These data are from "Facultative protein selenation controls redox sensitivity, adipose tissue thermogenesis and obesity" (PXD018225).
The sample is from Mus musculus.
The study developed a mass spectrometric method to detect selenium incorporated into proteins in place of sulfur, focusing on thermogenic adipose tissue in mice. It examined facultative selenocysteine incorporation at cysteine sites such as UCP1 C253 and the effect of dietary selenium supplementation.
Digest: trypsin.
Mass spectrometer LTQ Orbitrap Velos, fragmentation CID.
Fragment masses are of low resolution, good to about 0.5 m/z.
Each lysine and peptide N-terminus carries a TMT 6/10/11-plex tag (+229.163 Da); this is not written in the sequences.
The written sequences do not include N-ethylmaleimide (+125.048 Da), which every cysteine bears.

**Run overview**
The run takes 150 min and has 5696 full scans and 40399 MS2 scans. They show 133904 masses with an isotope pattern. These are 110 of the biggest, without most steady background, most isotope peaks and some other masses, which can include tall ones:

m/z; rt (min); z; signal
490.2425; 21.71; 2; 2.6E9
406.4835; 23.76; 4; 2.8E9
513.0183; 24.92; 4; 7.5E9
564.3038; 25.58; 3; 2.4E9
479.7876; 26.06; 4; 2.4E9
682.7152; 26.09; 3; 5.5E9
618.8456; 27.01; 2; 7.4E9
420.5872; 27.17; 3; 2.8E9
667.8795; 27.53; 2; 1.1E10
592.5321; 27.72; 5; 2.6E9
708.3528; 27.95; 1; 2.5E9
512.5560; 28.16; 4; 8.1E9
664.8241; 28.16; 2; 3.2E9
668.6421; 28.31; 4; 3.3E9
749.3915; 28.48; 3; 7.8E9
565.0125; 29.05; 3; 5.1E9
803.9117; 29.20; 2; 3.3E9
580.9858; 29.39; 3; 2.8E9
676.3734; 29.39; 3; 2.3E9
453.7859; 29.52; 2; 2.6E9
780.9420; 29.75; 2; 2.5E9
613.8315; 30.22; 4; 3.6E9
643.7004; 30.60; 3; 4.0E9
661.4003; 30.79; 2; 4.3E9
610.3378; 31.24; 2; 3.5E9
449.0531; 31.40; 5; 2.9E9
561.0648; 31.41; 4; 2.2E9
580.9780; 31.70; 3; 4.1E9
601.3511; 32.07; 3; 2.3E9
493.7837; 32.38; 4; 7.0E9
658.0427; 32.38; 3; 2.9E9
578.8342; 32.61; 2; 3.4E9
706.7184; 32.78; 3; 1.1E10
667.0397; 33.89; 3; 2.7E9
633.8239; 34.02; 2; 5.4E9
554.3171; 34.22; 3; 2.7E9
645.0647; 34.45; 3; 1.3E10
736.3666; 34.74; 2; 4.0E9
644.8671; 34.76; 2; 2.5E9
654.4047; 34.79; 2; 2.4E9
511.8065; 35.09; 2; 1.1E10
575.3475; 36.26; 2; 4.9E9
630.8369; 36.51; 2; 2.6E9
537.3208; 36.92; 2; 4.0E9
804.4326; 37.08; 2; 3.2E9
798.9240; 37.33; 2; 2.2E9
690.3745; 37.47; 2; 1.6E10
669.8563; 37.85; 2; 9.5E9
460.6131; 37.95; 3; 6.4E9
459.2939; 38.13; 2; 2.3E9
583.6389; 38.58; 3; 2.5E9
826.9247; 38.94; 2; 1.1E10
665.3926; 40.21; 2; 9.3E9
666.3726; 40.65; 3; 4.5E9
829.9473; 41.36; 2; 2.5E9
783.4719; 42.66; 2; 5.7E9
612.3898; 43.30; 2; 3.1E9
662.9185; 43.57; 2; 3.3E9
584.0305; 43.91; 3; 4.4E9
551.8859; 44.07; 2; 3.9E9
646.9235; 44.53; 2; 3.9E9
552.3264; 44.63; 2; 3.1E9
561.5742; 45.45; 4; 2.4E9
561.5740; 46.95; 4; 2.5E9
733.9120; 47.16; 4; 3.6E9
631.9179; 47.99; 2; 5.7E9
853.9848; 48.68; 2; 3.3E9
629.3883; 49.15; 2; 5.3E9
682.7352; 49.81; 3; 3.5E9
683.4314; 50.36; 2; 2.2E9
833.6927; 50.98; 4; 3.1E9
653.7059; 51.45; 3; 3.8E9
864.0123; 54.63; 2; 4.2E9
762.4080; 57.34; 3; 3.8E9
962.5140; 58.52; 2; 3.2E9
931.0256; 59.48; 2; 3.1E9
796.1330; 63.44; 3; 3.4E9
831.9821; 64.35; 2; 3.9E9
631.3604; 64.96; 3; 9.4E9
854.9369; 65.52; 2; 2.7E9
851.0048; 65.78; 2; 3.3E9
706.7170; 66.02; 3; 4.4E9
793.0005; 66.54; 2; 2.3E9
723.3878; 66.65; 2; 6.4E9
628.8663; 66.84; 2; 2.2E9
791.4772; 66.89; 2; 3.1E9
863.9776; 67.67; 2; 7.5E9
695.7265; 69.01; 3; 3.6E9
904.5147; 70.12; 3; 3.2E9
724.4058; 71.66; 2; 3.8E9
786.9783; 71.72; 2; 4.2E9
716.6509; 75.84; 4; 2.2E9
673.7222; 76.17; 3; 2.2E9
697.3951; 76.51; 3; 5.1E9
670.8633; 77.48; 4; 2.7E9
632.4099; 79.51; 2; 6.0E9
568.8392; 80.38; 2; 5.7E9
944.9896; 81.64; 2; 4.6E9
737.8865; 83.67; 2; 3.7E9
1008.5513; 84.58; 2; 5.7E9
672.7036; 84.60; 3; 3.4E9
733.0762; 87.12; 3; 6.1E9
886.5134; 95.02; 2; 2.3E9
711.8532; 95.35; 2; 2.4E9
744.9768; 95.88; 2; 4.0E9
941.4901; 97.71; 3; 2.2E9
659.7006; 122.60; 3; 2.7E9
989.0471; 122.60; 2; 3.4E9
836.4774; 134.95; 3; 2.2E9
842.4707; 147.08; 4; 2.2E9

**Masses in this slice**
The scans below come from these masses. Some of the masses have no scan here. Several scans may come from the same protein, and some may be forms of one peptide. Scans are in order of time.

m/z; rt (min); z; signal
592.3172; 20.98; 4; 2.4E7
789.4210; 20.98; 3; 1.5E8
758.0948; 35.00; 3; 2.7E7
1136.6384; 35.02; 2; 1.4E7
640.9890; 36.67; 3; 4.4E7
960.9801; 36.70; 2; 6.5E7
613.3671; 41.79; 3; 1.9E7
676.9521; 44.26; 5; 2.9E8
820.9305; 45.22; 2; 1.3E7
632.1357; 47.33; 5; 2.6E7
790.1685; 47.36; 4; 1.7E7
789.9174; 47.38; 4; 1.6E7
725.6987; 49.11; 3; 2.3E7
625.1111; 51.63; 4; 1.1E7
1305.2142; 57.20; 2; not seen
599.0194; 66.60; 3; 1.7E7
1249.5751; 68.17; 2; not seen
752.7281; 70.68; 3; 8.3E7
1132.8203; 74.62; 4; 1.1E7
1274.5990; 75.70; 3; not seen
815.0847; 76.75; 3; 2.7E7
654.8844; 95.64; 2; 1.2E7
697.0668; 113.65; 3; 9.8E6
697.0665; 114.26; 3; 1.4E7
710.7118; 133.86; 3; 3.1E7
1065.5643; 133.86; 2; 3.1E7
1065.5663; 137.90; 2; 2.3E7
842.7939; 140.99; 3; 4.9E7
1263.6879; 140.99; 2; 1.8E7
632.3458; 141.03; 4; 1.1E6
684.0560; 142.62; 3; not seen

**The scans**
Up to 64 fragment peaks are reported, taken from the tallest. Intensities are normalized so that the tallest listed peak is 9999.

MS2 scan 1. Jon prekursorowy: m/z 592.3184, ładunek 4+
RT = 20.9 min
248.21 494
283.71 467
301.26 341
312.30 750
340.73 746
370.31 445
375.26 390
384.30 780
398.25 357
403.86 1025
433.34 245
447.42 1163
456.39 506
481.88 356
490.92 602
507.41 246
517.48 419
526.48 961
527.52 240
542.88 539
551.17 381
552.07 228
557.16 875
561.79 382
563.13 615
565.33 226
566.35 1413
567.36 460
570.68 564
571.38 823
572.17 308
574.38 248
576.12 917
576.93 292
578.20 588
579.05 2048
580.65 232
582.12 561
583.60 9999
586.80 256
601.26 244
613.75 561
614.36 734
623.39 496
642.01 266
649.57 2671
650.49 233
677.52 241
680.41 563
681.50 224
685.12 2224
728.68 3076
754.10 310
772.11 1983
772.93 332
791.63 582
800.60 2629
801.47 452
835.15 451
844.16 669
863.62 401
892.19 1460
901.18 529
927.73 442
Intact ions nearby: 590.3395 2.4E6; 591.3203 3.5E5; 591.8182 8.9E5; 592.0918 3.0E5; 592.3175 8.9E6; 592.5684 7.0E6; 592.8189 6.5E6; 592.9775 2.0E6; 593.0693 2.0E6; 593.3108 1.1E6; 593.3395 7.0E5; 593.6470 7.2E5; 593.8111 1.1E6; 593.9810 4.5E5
Fragment annotation:
y14++ 649.57
y15++ 685.12
y16++ 728.68
y17++ 772.11
y18++ 800.60
b1+ 301.26
b2+ 398.25
b4+ 566.35
b5+ 623.39
b6+ 680.41
y19-H2O+++ 557.16
y20-H2O+++ 576.12
y21-H2O++ 892.19
b4+ isotope 567.36
b6+ isotope 681.50
Hits: {"APPAGGSGSSAAAAAAAGGTEVRPR": 0.99}
Source protein: Adenylate cyclase type 5 (Adcy5, P84309)

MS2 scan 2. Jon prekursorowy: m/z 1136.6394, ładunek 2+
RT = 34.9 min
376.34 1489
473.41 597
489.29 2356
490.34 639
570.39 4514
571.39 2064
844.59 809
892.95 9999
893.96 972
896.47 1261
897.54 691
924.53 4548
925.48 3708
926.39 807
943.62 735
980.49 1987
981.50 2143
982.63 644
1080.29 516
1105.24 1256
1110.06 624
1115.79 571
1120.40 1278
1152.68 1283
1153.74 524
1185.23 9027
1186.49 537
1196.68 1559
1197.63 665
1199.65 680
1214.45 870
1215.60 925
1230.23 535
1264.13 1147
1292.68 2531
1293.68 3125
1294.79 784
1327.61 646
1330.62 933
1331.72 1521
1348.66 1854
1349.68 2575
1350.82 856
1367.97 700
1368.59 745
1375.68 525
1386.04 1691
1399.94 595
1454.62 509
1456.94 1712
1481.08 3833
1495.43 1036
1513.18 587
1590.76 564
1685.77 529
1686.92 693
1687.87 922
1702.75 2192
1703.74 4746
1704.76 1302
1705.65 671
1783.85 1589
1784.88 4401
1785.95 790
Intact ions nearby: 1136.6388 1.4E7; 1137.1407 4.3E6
Fragment annotation:
y1+ 376.34
y2+ 473.41
y3+ 570.39
y6+ 924.53
y10+ 1292.68
y14+ 1686.92
y15+ 1783.85
y15++ 892.95
b3+ 489.29
b8+ 980.49
b12+ 1348.66
b15+ 1702.75
b12-H2O+ 1330.62
b12-NH3+ 1331.72
b15-NH3+ 1685.77
b3+ isotope 490.34
y3+ isotope 571.39
Hits: {"SATPPPAEPASLPQEPPK": 0.90}
Source protein: Ras GTPase-activating protein-binding protein 2 (G3bp2, P97379)

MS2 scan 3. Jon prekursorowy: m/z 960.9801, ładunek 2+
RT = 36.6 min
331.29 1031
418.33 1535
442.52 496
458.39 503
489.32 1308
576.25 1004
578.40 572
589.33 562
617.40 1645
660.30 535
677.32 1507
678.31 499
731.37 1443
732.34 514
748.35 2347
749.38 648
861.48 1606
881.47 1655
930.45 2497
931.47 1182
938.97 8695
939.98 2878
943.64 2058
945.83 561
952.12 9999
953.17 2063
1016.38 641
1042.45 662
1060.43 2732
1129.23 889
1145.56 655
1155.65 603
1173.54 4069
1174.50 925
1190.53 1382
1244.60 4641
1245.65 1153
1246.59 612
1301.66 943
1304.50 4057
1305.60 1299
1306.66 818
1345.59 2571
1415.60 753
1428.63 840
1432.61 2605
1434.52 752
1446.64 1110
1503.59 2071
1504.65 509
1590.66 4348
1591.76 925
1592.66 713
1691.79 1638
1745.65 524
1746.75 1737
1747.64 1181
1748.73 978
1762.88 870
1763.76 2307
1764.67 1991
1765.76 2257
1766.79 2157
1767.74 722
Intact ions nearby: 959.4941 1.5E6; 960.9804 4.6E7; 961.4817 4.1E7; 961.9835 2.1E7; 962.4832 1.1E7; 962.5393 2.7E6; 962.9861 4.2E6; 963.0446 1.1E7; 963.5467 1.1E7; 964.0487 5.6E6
Fragment annotation:
y4+ 576.25
y5+ 677.32
y6+ 748.35
y7+ 861.48
y9+ 1190.53
y10+ 1304.50
y11+ 1432.61
y12+ 1503.59
y13+ 1590.66
b1+ 331.29
b2+ 418.33
b3+ 489.32
b4+ 617.40
b5+ 731.37
b7+ 1060.43
b8+ 1173.54
b9+ 1244.60
b10+ 1345.59
b11+ 1446.64
b13+ 1746.75
y5-NH3+ 660.30
y11-NH3+ 1415.60
b7-H2O+ 1042.45
b8-H2O+ 1155.65
b11-H2O+ 1428.63
a4+ 589.33
a8+ 1145.56
precursor-H2O++ 952.12
y5+ isotope 678.31
b5+ isotope 732.34
y6+ isotope 749.38
b8+ isotope 1174.50
b9+ isotope 1245.65
y10+ isotope 1305.60
y12+ isotope 1504.65
y13+ isotope 1591.76
b13+ isotope 1747.64
Hits: {"TSAQNCTLATTWNR": 0.99}
Source protein: Large ribosomal subunit protein mL37 (Mrpl37, Q921S7)

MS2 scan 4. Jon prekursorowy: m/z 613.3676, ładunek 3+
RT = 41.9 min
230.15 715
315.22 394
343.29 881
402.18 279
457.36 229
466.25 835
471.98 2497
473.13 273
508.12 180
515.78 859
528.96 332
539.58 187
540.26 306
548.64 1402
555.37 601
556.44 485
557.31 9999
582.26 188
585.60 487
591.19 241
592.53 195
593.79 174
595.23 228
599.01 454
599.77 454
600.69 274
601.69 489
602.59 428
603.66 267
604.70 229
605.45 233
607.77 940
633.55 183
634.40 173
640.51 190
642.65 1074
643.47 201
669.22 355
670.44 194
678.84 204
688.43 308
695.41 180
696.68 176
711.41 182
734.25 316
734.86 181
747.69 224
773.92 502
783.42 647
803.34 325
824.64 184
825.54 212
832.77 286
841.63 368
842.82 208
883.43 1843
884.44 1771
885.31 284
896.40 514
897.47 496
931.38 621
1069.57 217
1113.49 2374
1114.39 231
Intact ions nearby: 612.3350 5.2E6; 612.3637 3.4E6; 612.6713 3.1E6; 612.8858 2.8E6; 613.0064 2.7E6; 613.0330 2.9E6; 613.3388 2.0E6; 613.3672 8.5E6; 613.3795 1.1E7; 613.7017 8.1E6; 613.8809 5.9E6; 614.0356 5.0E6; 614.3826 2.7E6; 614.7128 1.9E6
Fragment annotation:
y5+ 555.37
y7+ 783.42
y8+ 896.40
b6++ 471.98
b8++ 585.60
b9++ 642.65
b11++ 747.69
b13++ 832.77
precursor-H2O+++ 607.77
Hits: {"RLTQVDLNNPIAVR": 0.99}
Source protein: N-acetylated-alpha-linked acidic dipeptidase 2 (Naalad2, Q9CZR2)

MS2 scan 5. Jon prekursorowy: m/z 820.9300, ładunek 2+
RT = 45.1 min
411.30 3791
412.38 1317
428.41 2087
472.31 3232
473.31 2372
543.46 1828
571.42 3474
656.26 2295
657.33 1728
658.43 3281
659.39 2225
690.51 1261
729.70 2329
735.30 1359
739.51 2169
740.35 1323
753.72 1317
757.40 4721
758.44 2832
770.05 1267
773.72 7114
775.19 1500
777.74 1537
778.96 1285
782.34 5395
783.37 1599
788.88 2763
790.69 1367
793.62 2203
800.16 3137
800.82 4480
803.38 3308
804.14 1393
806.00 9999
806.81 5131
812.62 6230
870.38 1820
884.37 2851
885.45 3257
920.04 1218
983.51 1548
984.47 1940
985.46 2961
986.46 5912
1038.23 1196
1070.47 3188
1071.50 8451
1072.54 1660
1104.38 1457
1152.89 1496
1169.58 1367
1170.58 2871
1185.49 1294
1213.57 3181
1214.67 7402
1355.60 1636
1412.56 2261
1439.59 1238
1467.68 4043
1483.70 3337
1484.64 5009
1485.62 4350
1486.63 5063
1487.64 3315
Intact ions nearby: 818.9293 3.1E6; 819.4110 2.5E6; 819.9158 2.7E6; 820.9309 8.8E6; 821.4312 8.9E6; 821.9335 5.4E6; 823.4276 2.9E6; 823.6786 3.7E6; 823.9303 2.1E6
Fragment annotation:
y4+ 428.41
y6+ 656.26
y7+ 884.37
y8+ 983.51
y9+ 1070.47
y10+ 1169.58
b3+ 472.31
b4+ 571.42
b5+ 658.43
b6+ 757.40
b7+ 985.46
b9+ 1213.57
b6-H2O+ 739.51
b6-H2O+ isotope 740.35
b6+ isotope 758.44
Hits: {"GGQVSVCPMPGVR": 0.99}
Source protein: Integrin alpha-D (Itgad, Q3V0T4)

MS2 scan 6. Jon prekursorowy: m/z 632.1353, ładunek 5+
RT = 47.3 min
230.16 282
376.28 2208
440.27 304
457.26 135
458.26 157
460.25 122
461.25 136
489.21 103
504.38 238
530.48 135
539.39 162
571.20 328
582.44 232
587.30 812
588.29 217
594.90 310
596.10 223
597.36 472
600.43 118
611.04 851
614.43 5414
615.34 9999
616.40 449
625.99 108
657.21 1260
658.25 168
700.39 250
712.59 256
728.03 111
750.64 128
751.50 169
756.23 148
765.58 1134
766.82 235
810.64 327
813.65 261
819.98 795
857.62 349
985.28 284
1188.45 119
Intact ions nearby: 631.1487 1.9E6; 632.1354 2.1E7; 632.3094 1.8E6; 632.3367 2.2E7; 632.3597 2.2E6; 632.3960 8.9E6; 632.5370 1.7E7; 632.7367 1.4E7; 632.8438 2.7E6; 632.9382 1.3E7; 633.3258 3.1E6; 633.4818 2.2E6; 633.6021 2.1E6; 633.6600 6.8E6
Fragment annotation:
y3+ 440.27
y4+ 587.30
y5+ 700.39
y8++ 594.90
y16+++ 813.65
b4+ 582.44
b11+++ 571.20
b12+++ 614.43
b13++ 985.28
b13+++ 657.21
b15+++ 765.58
b16+++ 819.98
b17+++ 857.62
y4+ isotope 588.29
Hits: {"AAPIHEQTLYKEEPCYIFHQR": 0.99}
Source protein: Large ribosomal subunit protein mL37 (Mrpl37, Q921S7)

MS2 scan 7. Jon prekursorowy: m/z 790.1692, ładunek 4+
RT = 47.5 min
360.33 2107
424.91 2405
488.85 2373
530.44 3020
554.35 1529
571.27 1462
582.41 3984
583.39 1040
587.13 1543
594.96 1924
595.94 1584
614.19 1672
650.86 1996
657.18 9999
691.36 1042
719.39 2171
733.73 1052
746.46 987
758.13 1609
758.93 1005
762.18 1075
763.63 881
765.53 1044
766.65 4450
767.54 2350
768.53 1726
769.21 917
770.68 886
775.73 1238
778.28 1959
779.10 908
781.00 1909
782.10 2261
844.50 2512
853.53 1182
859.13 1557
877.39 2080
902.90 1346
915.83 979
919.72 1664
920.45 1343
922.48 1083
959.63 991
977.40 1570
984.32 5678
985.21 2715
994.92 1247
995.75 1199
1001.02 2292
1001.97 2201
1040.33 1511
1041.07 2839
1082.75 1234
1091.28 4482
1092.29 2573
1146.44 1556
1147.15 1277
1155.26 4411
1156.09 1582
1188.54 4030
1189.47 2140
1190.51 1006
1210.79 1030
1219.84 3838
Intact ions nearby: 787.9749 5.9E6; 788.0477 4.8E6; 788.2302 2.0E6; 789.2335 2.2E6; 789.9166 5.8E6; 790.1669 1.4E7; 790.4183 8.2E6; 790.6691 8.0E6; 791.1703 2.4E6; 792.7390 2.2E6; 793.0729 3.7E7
Fragment annotation:
y4+ 587.13
y8+ 1188.54
y8++ 594.96
y12++ 984.32
y15++ 1155.26
y16++ 1219.84
b4+ 582.41
b5+ 719.39
b5++ 360.33
b6++ 424.91
b7++ 488.85
b12++ 920.45
b13+++ 657.18
y14++ or y7+ 1091.28
b4+ isotope 583.39
y8+ isotope 1189.47
Hits: {"AAPIHEQTLYKEEPCYIFHQR as its M+1 isotope": 0.99}
Source protein: Large ribosomal subunit protein mL37 (Mrpl37, Q921S7)

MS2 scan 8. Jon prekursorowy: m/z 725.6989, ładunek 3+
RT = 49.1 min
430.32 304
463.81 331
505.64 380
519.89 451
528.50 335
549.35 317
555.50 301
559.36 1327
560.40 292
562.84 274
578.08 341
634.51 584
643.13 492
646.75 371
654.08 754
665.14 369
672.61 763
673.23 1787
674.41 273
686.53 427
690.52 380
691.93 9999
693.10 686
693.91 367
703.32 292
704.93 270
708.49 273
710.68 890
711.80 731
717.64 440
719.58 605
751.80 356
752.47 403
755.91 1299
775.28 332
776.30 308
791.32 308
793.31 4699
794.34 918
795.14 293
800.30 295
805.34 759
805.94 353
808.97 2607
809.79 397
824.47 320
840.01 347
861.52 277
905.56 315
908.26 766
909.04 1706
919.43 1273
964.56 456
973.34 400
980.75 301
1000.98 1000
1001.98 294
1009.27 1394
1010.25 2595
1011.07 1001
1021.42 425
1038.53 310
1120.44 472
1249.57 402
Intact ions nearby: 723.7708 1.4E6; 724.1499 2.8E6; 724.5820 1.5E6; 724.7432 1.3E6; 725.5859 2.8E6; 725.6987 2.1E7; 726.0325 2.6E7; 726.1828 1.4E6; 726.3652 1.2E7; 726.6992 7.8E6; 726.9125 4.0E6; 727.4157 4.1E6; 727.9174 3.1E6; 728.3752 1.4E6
Fragment annotation:
y4+ 665.14
y5+ 793.31
y7+ 1021.42
y8+ 1120.44
y10++ 703.32
y11++ 751.80
y12++ 808.97
y14++ 909.04
b3+ 559.36
b4+ 673.23
b10++ 691.93
b11++ 755.91
b12++ 805.34
b13++ 919.43
b14++ 1000.98
y5-H2O+ 775.28
b3+ isotope 560.40
b4+ isotope 674.41
y5+ isotope 794.34
Hits: {"EAENPREVLDQVCYR": 0.99}
Source protein: Splicing factor 3A subunit 1 (Sf3a1, Q8K4Z5)

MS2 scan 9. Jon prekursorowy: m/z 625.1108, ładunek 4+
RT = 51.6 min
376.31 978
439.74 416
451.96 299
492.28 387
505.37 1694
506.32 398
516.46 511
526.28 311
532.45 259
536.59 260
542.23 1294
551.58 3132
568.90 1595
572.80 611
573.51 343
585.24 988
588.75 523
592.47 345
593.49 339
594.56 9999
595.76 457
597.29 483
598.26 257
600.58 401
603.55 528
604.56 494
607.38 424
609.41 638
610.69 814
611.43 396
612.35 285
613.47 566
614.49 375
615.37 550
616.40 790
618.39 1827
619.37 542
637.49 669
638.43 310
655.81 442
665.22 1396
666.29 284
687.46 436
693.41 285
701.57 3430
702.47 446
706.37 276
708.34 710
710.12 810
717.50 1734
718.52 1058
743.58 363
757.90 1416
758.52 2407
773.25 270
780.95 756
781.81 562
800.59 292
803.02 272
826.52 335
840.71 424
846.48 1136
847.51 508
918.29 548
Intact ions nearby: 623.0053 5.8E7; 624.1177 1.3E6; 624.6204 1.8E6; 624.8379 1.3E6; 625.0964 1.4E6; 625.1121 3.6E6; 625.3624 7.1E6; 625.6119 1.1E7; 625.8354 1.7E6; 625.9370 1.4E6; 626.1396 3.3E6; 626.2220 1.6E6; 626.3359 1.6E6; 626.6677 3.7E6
Fragment annotation:
y1+ 376.31
y2+ 505.37
y3+ 618.39
y4+ 717.50
y5+ 846.48
b8++ 701.57
b9++ 757.90
b10++ 826.52
b10+++ 551.58
b11+++ 594.56
b13+++ 665.22
y2+ isotope 506.32
y3+ isotope 619.37
y4+ isotope 718.52
y5+ isotope 847.51
Hits: {"DKAEEIEQLHEVIEK": 0.99}
Source protein: Pericentrin (Pcnt, P48725)

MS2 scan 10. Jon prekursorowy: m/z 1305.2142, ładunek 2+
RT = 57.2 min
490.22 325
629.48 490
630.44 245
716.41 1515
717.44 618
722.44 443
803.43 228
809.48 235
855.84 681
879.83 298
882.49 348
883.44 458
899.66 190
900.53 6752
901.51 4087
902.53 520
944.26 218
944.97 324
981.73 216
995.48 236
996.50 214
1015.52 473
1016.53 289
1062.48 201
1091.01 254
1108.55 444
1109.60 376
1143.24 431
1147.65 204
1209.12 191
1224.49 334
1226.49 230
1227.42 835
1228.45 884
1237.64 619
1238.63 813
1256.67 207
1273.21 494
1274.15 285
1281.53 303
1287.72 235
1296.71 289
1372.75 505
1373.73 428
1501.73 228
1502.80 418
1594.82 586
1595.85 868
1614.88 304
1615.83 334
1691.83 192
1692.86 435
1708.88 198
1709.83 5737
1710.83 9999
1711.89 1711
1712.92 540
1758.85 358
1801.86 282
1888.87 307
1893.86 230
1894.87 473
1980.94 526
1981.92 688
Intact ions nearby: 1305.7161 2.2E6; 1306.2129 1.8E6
Fragment annotation:
y2+ 490.22
y4+ 716.41
y5+ 803.43
y6+ 900.53
y7+ 1015.52
y8+ 1372.75
y9+ 1501.73
y10+ 1614.88
b4+ 722.44
b5+ 809.48
b6+ 995.48
b7+ 1108.55
b8+ 1237.64
b9+ 1594.82
b10+ 1709.83
b12+ 1893.86
y6-H2O+ 882.49
y6-NH3+ 883.44
b10-H2O+ 1691.83
b10-NH3+ 1692.86
y4+ isotope 717.44
y6+ isotope 901.51
y7+ isotope 1016.53
b7+ isotope 1109.60
y8+ isotope 1373.73
y10+ isotope 1615.83
Hits: {"SLYESWLEKDPSPENK": 0.99}
Source protein: N-acetylated-alpha-linked acidic dipeptidase 2 (Naalad2, Q9CZR2)

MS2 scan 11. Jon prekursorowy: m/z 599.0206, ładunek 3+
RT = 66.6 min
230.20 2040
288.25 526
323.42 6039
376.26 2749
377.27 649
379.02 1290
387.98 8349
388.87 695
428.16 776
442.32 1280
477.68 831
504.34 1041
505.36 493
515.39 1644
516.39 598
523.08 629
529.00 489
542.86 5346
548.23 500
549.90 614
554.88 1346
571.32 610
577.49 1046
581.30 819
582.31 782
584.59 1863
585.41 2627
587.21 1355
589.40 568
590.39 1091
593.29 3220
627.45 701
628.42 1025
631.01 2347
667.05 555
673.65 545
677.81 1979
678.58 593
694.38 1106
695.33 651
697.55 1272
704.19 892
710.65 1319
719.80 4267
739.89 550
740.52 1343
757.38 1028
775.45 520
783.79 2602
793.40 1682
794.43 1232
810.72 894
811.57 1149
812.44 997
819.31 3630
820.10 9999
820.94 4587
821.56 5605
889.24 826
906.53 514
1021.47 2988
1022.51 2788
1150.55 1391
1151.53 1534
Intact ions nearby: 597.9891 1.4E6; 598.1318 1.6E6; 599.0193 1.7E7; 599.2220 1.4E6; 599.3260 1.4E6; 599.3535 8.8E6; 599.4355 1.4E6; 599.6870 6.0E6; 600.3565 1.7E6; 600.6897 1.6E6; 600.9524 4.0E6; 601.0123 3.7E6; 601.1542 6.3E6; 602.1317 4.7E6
Fragment annotation:
y1+ 376.26
y3++ 323.42
y4++ 387.98
y10++ 739.89
b4+ 694.38
b5+ 793.40
b6+ 906.53
b7+ 1021.47
b8+ 1150.55
b10++ 710.65
y2-NH3+ 515.39
y3-H2O+ 627.45
y3-NH3+ 628.42
b5-H2O+ 775.45
y1+ isotope 377.27
y2-NH3+ isotope 516.39
b4+ isotope 695.33
Hits: {"SFETVLDEIRK": 0.99}
Source protein: Proline and serine-rich protein 1 (Proser1, Q5PRE5)

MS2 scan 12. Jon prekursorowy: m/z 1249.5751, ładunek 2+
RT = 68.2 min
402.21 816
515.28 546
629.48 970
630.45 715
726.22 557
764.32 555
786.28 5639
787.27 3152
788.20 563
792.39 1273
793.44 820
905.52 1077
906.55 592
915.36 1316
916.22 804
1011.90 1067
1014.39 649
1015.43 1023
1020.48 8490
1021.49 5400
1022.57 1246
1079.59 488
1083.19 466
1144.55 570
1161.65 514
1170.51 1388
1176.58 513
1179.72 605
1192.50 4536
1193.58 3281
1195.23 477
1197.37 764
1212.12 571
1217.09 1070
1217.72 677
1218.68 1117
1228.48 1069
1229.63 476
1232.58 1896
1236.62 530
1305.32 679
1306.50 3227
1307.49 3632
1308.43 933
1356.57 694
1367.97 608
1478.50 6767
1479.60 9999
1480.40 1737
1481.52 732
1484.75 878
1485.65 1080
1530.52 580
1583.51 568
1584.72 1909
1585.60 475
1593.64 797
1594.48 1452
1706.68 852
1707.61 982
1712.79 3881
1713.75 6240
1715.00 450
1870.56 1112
Fragment annotation:
y7+ 786.28
y8+ 915.36
y9+ 1014.39
y11+ 1306.50
y13+ 1478.50
y14+ 1593.64
y15+ 1706.68
b2+ 402.21
b3+ 515.28
b4+ 629.48
b5+ 792.39
b6+ 905.52
b7+ 1020.48
b9+ 1192.50
b11+ 1484.75
b13+ 1712.79
a5+ 764.32
y7+ isotope 787.27
b5+ isotope 793.44
b6+ isotope 906.55
y8+ isotope 916.22
b7+ isotope 1021.49
b9+ isotope 1193.58
y15+ isotope 1707.61
Hits: {"ATLNYLN(deam)GDYEVEPGCGGDR": 0.99}
Source protein: Adenylate cyclase type 5 (Adcy5, P84309)

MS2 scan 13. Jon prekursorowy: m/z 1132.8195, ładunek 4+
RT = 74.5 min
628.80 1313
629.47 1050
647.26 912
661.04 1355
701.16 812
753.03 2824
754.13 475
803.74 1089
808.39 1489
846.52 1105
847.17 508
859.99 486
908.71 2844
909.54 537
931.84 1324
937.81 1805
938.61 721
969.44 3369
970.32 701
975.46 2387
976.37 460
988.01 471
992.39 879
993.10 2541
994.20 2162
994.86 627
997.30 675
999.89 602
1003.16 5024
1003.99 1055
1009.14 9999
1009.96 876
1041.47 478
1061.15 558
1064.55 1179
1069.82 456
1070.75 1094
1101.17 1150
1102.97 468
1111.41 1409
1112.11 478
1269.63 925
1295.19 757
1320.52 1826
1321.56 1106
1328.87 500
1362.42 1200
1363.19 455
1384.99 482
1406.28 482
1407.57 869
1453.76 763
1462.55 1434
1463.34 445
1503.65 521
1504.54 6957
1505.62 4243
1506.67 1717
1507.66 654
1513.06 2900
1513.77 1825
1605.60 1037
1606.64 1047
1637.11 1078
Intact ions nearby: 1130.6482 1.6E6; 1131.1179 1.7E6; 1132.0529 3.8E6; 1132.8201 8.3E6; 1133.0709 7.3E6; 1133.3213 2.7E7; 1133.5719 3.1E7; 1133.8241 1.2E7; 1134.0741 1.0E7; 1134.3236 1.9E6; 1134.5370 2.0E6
Fragment annotation:
y6+ 647.26
y13+ 1320.52
y13++ 661.04
y14+ 1407.57
y15+ 1504.54
y15++ 753.03
y16+ 1605.60
y17++ 859.99
y22++ 1111.41
y30++ 1637.11
b6++ 628.80
b8++ 701.16
b16++ 1269.63
b18++ 1362.42
b18+++ 908.71
b19+++ 937.81
b20++ 1462.55
b20+++ 975.46
b21++ 1513.06
b21+++ 1009.14
y16++ or a3+ 803.74
y13+ isotope 1321.56
y15+ isotope 1505.62
y16+ isotope 1606.64
Hits: {"KPFFYDGSPEKPPEDDADSLTPSPSSSSLDTWGAGR": 0.90}
Source protein: SAM and SH3 domain-containing protein 1 (Sash1, P59808)

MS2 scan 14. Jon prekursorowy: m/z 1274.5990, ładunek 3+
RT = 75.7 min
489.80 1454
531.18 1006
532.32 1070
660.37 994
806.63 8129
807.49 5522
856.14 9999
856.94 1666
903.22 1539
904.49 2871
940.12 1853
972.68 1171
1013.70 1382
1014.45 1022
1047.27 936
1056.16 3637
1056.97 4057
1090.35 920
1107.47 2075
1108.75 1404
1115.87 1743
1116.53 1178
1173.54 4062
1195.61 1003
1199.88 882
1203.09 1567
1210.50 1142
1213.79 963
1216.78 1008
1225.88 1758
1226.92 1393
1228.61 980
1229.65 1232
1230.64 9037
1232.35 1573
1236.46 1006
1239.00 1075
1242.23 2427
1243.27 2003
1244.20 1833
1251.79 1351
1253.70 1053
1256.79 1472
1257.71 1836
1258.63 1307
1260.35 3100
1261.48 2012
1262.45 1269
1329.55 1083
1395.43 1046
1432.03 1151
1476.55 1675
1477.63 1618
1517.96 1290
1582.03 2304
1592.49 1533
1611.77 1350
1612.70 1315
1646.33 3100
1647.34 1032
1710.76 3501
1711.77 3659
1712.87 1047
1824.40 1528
Fragment annotation:
y5+ 531.18
y6+ 660.37
y8+ 903.22
y11+ 1260.35
y13+ 1476.55
y19++ 1056.16
b4++ 489.80
b5+ 1107.47
b9+ 1611.77
b9++ 806.63
b10+ 1710.76
b10++ 856.14
b11++ 904.49
b12++ 940.12
b13++ 1013.70
b15++ 1115.87
b16++ 1173.54
b17++ 1216.78
b19++ 1329.55
y11+ isotope 1261.48
y13+ isotope 1477.63
b9+ isotope 1612.70
b10+ isotope 1711.77
Hits: {"VKYEEPEYDVPAFGFDSEPEMNEEPSGDR as its M+1 isotope": 0.80, "VKYEEPEYDVPAFGFDSEPEMN(deam)EEPSGDR": 0.20}
A deamidated peptide is hard to tell from a heavier isotope of the unmodified one.
Source protein: SH3 and PX domain-containing protein 2A (Sh3pxd2a, O89032)

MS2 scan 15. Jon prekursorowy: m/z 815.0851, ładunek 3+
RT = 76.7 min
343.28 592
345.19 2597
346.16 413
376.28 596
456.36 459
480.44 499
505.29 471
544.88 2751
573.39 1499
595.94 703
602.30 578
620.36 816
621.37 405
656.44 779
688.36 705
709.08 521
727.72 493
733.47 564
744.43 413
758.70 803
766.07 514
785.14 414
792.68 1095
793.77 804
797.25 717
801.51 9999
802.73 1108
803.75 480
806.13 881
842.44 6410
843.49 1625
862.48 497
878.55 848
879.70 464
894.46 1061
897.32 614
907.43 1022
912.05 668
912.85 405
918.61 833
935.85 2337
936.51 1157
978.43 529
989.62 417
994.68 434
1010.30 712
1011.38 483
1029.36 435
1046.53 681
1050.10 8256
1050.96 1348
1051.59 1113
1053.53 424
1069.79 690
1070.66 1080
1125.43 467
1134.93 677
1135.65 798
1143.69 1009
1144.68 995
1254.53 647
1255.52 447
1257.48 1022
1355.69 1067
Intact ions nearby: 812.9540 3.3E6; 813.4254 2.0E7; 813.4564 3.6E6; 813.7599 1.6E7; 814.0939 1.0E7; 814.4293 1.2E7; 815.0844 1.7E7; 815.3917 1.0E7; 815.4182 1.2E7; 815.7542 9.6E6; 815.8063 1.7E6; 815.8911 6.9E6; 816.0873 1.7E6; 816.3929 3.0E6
Fragment annotation:
y3+ 345.19
y5+ 573.39
y6+ 688.36
y9++ 544.88
y10++ 602.30
y14++ 801.51
y16++ 894.46
y18++ 994.68
b1+ 343.28
b2+ 456.36
b4+ 656.44
b6+ 842.44
b7+ 989.62
b8+ 1046.53
b9+ 1143.69
b11+ 1355.69
b14++ 878.55
b15++ 935.85
b17++ 1050.10
b6+ isotope 843.49
Hits: {"LLAEADFGPPDERDDLDGLR": 0.99}
Source protein: Putative ribosome-binding factor A, mitochondrial (Rbfa, Q6P3B9)

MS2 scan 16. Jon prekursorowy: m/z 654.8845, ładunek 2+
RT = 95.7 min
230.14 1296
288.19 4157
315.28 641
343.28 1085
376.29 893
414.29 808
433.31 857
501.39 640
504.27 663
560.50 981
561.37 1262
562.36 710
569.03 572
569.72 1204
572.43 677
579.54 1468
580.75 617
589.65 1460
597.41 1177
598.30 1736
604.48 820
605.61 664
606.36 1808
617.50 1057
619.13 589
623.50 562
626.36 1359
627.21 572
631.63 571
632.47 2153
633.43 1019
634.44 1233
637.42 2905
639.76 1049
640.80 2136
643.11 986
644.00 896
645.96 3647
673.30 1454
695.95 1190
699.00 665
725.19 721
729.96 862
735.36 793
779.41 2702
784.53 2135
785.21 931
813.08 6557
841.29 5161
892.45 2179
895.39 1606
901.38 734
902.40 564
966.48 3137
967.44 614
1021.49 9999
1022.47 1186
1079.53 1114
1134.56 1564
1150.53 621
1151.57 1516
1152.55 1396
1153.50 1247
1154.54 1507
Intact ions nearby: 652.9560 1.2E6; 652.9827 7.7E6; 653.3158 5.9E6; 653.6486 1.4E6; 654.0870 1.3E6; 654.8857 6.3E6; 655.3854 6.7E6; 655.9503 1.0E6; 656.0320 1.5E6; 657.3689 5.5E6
Fragment annotation:
y2+ 288.19
y7+ 895.39
y8+ 966.48
b1+ 343.28
b2+ 414.29
b3+ 501.39
b5+ 779.41
b6+ 892.45
b7+ 1021.49
b8+ 1134.56
a1+ 315.28
precursor-H2O++ 645.96
y8+ isotope 967.44
b7+ isotope 1022.47
Hits: {"LASMFLELR": 0.99}
Source protein: Pericentrin (Pcnt, P48725)

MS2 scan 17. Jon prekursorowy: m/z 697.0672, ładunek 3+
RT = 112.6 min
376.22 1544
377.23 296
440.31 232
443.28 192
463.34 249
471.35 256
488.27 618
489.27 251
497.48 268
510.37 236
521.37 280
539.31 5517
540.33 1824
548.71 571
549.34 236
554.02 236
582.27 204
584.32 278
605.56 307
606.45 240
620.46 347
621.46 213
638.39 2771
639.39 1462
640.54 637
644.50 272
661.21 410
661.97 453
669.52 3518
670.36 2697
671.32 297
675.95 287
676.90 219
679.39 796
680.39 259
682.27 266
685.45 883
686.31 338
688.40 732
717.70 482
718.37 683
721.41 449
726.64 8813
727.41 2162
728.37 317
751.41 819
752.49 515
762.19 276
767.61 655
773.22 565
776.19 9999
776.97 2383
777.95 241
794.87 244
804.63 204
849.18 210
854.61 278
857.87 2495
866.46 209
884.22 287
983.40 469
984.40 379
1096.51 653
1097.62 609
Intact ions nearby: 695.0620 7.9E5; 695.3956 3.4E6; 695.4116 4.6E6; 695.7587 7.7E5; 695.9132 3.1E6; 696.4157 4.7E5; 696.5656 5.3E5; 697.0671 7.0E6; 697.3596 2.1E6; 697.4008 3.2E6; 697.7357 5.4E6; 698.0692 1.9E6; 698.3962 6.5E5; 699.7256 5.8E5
Fragment annotation:
y1+ 376.22
y2+ 539.31
y3+ 638.39
y4+ 751.41
b4+ 773.22
b6+ 983.40
b7+ 1096.51
b7++ 548.71
b9++ 669.52
b10++ 726.64
b11++ 776.19
b12++ 857.87
y1+ isotope 377.23
y2+ isotope 540.33
y3+ isotope 639.39
y4+ isotope 752.49
Hits: {"VDCTPLLNQLVYK": 0.99}
Source protein: N-acetylated-alpha-linked acidic dipeptidase 2 (Naalad2, Q9CZR2)

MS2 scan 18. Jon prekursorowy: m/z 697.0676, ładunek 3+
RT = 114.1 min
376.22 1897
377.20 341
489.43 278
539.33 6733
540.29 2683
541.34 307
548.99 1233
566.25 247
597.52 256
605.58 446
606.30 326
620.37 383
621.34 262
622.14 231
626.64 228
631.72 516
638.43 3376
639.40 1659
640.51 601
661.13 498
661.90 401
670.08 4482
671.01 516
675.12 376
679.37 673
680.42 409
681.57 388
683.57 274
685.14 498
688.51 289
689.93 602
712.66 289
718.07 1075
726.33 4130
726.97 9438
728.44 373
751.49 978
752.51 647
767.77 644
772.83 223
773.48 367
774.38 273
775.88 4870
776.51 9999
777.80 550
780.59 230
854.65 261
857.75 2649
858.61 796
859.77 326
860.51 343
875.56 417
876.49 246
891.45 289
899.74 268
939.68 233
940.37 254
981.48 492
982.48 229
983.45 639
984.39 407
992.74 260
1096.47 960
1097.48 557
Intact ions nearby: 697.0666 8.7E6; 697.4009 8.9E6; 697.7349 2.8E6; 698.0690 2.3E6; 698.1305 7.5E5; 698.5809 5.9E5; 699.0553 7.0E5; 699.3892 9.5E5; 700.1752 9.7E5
The same precursor as scan 17, but 2 min later. Recurring here: that scan's b7++, b10++, b11++, b12++, y1+, y2+, y3+ and y4+.
Fragment annotation:
y1+ 376.22
y2+ 539.33
y3+ 638.43
y4+ 751.49
b4+ 773.48
b6+ 983.45
b7+ 1096.47
b7++ 548.99
b9++ 670.08
b10++ 726.33
b11++ 775.88
b12++ 857.75
y3-H2O+ 620.37
y1+ isotope 377.20
y2+ isotope 540.29
y3+ isotope 639.40
b6+ isotope 984.39
b7+ isotope 1097.48
Hits: {"VDCTPLLNQLVYK": 0.99}
Source protein: N-acetylated-alpha-linked acidic dipeptidase 2 (Naalad2, Q9CZR2)

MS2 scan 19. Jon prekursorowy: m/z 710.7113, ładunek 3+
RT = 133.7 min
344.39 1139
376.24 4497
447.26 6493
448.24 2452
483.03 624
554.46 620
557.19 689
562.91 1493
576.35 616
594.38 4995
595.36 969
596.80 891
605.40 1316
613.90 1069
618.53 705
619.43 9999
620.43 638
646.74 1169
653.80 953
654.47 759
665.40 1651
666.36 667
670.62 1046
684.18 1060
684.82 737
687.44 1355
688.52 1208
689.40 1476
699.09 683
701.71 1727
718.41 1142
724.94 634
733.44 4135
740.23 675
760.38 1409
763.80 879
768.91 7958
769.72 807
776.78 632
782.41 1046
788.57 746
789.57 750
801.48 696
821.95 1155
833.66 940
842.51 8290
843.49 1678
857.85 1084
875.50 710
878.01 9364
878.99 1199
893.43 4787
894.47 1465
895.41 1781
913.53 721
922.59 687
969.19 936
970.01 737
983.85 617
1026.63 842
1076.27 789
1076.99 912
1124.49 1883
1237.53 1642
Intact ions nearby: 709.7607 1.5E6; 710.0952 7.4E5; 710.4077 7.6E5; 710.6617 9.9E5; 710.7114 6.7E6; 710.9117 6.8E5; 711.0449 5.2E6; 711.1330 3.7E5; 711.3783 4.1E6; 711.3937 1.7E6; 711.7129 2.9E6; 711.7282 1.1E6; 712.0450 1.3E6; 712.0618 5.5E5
Fragment annotation:
y1+ 376.24
y2+ 447.26
y3+ 594.38
y4+ 665.40
y5+ 893.43
y8++ 618.53
b4+ 782.41
b5+ 895.41
b7+ 1124.49
b7++ 562.91
b8+ 1237.53
b8++ 619.43
b9++ 733.44
b10++ 768.91
b11++ 842.51
b12++ 878.01
y3-H2O+ 576.35
y5-H2O+ 875.50
y2+ isotope 448.24
y3+ isotope 595.36
y4+ isotope 666.36
y5+ isotope 894.47
Hits: {"NCPLIDNICAFAK": 0.99}
Source protein: Long-chain-fatty-acid--CoA ligase 4 (Acsl4, Q9QUJ7)

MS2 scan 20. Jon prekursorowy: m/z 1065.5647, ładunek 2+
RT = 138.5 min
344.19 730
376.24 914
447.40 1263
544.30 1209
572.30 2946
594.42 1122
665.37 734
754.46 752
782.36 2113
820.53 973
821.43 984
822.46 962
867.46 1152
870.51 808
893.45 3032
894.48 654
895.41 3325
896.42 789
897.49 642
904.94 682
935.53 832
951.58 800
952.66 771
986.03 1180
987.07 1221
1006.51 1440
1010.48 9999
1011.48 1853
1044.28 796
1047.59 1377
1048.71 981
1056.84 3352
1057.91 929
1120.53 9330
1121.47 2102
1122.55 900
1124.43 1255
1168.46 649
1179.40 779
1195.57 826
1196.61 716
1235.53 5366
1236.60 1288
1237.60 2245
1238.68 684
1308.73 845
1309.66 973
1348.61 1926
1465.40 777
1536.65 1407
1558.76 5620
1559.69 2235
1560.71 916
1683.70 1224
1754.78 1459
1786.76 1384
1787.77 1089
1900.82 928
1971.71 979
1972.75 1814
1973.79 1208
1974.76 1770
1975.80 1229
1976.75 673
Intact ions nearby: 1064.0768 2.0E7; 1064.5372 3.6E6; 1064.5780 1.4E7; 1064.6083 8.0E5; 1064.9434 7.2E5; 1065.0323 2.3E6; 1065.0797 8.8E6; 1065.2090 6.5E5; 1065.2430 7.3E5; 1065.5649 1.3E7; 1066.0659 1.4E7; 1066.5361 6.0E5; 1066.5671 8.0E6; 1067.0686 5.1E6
The same neutral mass as scan 19, in a different charge state, but 5 min later. Shared peaks include scan 19's b5+, b7+, b8+, y1+, y2+, y3+, y4+ and y5+.
Fragment annotation:
y1+ 376.24
y2+ 447.40
y3+ 594.42
y4+ 665.37
y5+ 893.45
y6+ 1006.51
y7+ 1120.53
y8+ 1235.53
y9+ 1348.61
y11+ 1558.76
y12+ 1786.76
b1+ 344.19
b2+ 572.30
b4+ 782.36
b5+ 895.41
b6+ 1010.48
b7+ 1124.43
b8+ 1237.60
b10+ 1536.65
b11+ 1683.70
b12+ 1754.78
a2+ 544.30
a4+ 754.46
a5+ 867.46
precursor-H2O++ 1056.84
y5+ isotope 894.48
b5+ isotope 896.42
b6+ isotope 1011.48
y7+ isotope 1121.47
y8+ isotope 1236.60
b8+ isotope 1238.68
y11+ isotope 1559.69
y12+ isotope 1787.77
Hits: {"NCPLIDNICAFAK": 0.99}
Source protein: Long-chain-fatty-acid--CoA ligase 4 (Acsl4, Q9QUJ7)

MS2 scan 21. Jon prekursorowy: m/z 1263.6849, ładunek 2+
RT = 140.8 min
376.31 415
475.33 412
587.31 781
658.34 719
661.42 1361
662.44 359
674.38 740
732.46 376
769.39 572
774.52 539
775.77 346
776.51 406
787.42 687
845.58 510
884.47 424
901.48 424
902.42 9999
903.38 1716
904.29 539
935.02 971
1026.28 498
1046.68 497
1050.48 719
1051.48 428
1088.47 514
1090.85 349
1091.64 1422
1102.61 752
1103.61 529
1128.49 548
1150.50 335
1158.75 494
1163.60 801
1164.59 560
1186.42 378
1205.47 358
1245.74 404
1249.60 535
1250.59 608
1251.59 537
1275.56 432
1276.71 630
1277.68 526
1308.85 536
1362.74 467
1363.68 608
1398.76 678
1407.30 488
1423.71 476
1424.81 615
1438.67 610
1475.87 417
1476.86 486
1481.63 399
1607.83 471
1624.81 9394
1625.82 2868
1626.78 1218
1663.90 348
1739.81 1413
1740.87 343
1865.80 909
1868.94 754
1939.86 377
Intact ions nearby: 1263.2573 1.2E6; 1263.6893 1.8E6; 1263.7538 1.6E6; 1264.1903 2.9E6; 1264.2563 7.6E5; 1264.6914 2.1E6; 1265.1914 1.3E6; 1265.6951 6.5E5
Fragment annotation:
y1+ 376.31
y2+ 475.33
y3+ 661.42
y4+ 774.52
y9+ 1398.76
y11+ 1624.81
y12+ 1739.81
y16++ 1091.64
b3+ 587.31
b4+ 674.38
b5+ 787.42
b6+ 902.42
b8+ 1128.49
b9+ 1275.56
b10+ 1438.67
b14+ 1865.80
y11-NH3+ 1607.83
b5-H2O+ 769.39
b6-H2O+ 884.47
y3+ isotope 662.44
b6+ isotope 903.38
y11+ isotope 1625.82
y12+ isotope 1740.87
Hits: {"DLESIDPEFYNSLIWVK": 0.99}
Source protein: E3 ubiquitin-protein ligase Itchy (Itch, Q8C863)

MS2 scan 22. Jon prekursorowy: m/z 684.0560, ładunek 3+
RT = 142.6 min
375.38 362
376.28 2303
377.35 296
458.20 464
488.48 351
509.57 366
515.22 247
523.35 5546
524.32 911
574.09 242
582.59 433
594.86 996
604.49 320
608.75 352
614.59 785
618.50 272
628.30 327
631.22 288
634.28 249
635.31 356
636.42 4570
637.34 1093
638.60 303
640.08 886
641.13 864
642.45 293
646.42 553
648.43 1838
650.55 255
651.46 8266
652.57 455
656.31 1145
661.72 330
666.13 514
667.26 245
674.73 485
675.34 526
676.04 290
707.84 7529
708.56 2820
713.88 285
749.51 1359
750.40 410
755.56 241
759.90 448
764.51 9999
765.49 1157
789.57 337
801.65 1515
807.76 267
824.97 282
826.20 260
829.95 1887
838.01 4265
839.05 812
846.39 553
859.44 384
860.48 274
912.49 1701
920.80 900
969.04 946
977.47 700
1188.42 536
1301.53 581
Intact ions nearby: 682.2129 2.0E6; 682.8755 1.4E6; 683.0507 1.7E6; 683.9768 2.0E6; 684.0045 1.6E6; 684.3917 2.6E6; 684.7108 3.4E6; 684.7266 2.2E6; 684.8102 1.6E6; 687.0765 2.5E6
Fragment annotation:
y1+ 376.28
y2+ 523.35
y3+ 636.42
y4+ 749.51
y4++ 375.38
b6+ 846.39
b8++ 594.86
b9++ 651.46
b11++ 764.51
b12++ 838.01
b10++ or y9++ 707.84
y1+ isotope 377.35
y2+ isotope 524.32
y3+ isotope 637.34
y4+ isotope 750.40
Hits: {"GYDAPLCNLILFK": 0.99}
Source protein: Long-chain-fatty-acid--CoA ligase 4 (Acsl4, Q9QUJ7)

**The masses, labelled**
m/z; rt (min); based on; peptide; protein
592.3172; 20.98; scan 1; APPAGGSGSSAAAAAAAGGTEVRPR; Adcy5
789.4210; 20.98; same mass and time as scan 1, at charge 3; APPAGGSGSSAAAAAAAGGTEVRPR; Adcy5
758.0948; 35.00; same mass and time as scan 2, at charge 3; SATPPPAEPASLPQEPPK; G3bp2
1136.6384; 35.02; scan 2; SATPPPAEPASLPQEPPK; G3bp2
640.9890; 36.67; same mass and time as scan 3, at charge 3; TSAQNCTLATTWNR; Mrpl37
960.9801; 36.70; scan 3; TSAQNCTLATTWNR; Mrpl37
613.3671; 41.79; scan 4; RLTQVDLNNPIAVR; Naalad2
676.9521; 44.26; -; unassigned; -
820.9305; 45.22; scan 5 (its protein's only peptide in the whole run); GGQVSVCPMPGVR; Itgad (rests on one peptide)
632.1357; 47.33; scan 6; AAPIHEQTLYKEEPCYIFHQR; Mrpl37
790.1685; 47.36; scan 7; AAPIHEQTLYKEEPCYIFHQR as its M+1 isotope; Mrpl37
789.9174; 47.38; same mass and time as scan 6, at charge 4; AAPIHEQTLYKEEPCYIFHQR; Mrpl37
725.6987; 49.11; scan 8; EAENPREVLDQVCYR; Sf3a1
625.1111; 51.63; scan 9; DKAEEIEQLHEVIEK; Pcnt
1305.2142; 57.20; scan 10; SLYESWLEKDPSPENK; Naalad2
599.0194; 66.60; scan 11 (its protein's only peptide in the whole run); SFETVLDEIRK; Proser1 (rests on one peptide)
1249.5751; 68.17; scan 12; ATLNYLN(deam)GDYEVEPGCGGDR; Adcy5
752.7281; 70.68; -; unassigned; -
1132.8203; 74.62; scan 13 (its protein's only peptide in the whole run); KPFFYDGSPEKPPEDDADSLTPSPSSSSLDTWGAGR; Sash1 (rests on one peptide)
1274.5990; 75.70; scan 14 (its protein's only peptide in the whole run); VKYEEPEYDVPAFGFDSEPEMNEEPSGDR as its M+1 isotope (uncertain); Sh3pxd2a (rests on one peptide)
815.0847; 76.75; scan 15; LLAEADFGPPDERDDLDGLR; Rbfa
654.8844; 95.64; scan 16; LASMFLELR; Pcnt
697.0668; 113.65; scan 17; VDCTPLLNQLVYK; Naalad2
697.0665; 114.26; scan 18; VDCTPLLNQLVYK; Naalad2
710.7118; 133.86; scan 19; NCPLIDNICAFAK; Acsl4
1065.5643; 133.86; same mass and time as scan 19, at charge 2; NCPLIDNICAFAK; Acsl4
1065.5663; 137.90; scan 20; NCPLIDNICAFAK; Acsl4
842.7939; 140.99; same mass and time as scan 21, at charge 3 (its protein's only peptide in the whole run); DLESIDPEFYNSLIWVK; Itch (rests on one peptide)
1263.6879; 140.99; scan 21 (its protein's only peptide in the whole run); DLESIDPEFYNSLIWVK; Itch (rests on one peptide)
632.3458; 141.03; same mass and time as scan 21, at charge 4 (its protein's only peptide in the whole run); DLESIDPEFYNSLIWVK; Itch (rests on one peptide)
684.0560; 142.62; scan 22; GYDAPLCNLILFK; Acsl4

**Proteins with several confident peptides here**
- Scans 1 and 12: 2 peptides of Adenylate cyclase type 5 (Adcy5, P84309). These scans cover residues 131-155 and 610-629 of its 1262 residues.
- Scans 3, 6 and 7: 2 peptides of Large ribosomal subunit protein mL37 (Mrpl37, Q921S7). These scans cover residues 90-110 and 202-215 of its 423 residues.
- Scans 4, 10, 17 and 18: 3 peptides of N-acetylated-alpha-linked acidic dipeptidase 2 (Naalad2, Q9CZR2). These scans cover residues 454-466, 482-497 and 639-652 of its 740 residues.
- Scans 9 and 16: 2 peptides of Pericentrin (Pcnt, P48725). These scans cover residues 517-525 and 1459-1473 of its 2898 residues.
- Scans 19, 20 and 22: 2 peptides of Long-chain-fatty-acid--CoA ligase 4 (Acsl4, Q9QUJ7). These scans cover residues 414-426 and 594-606 of its 711 residues.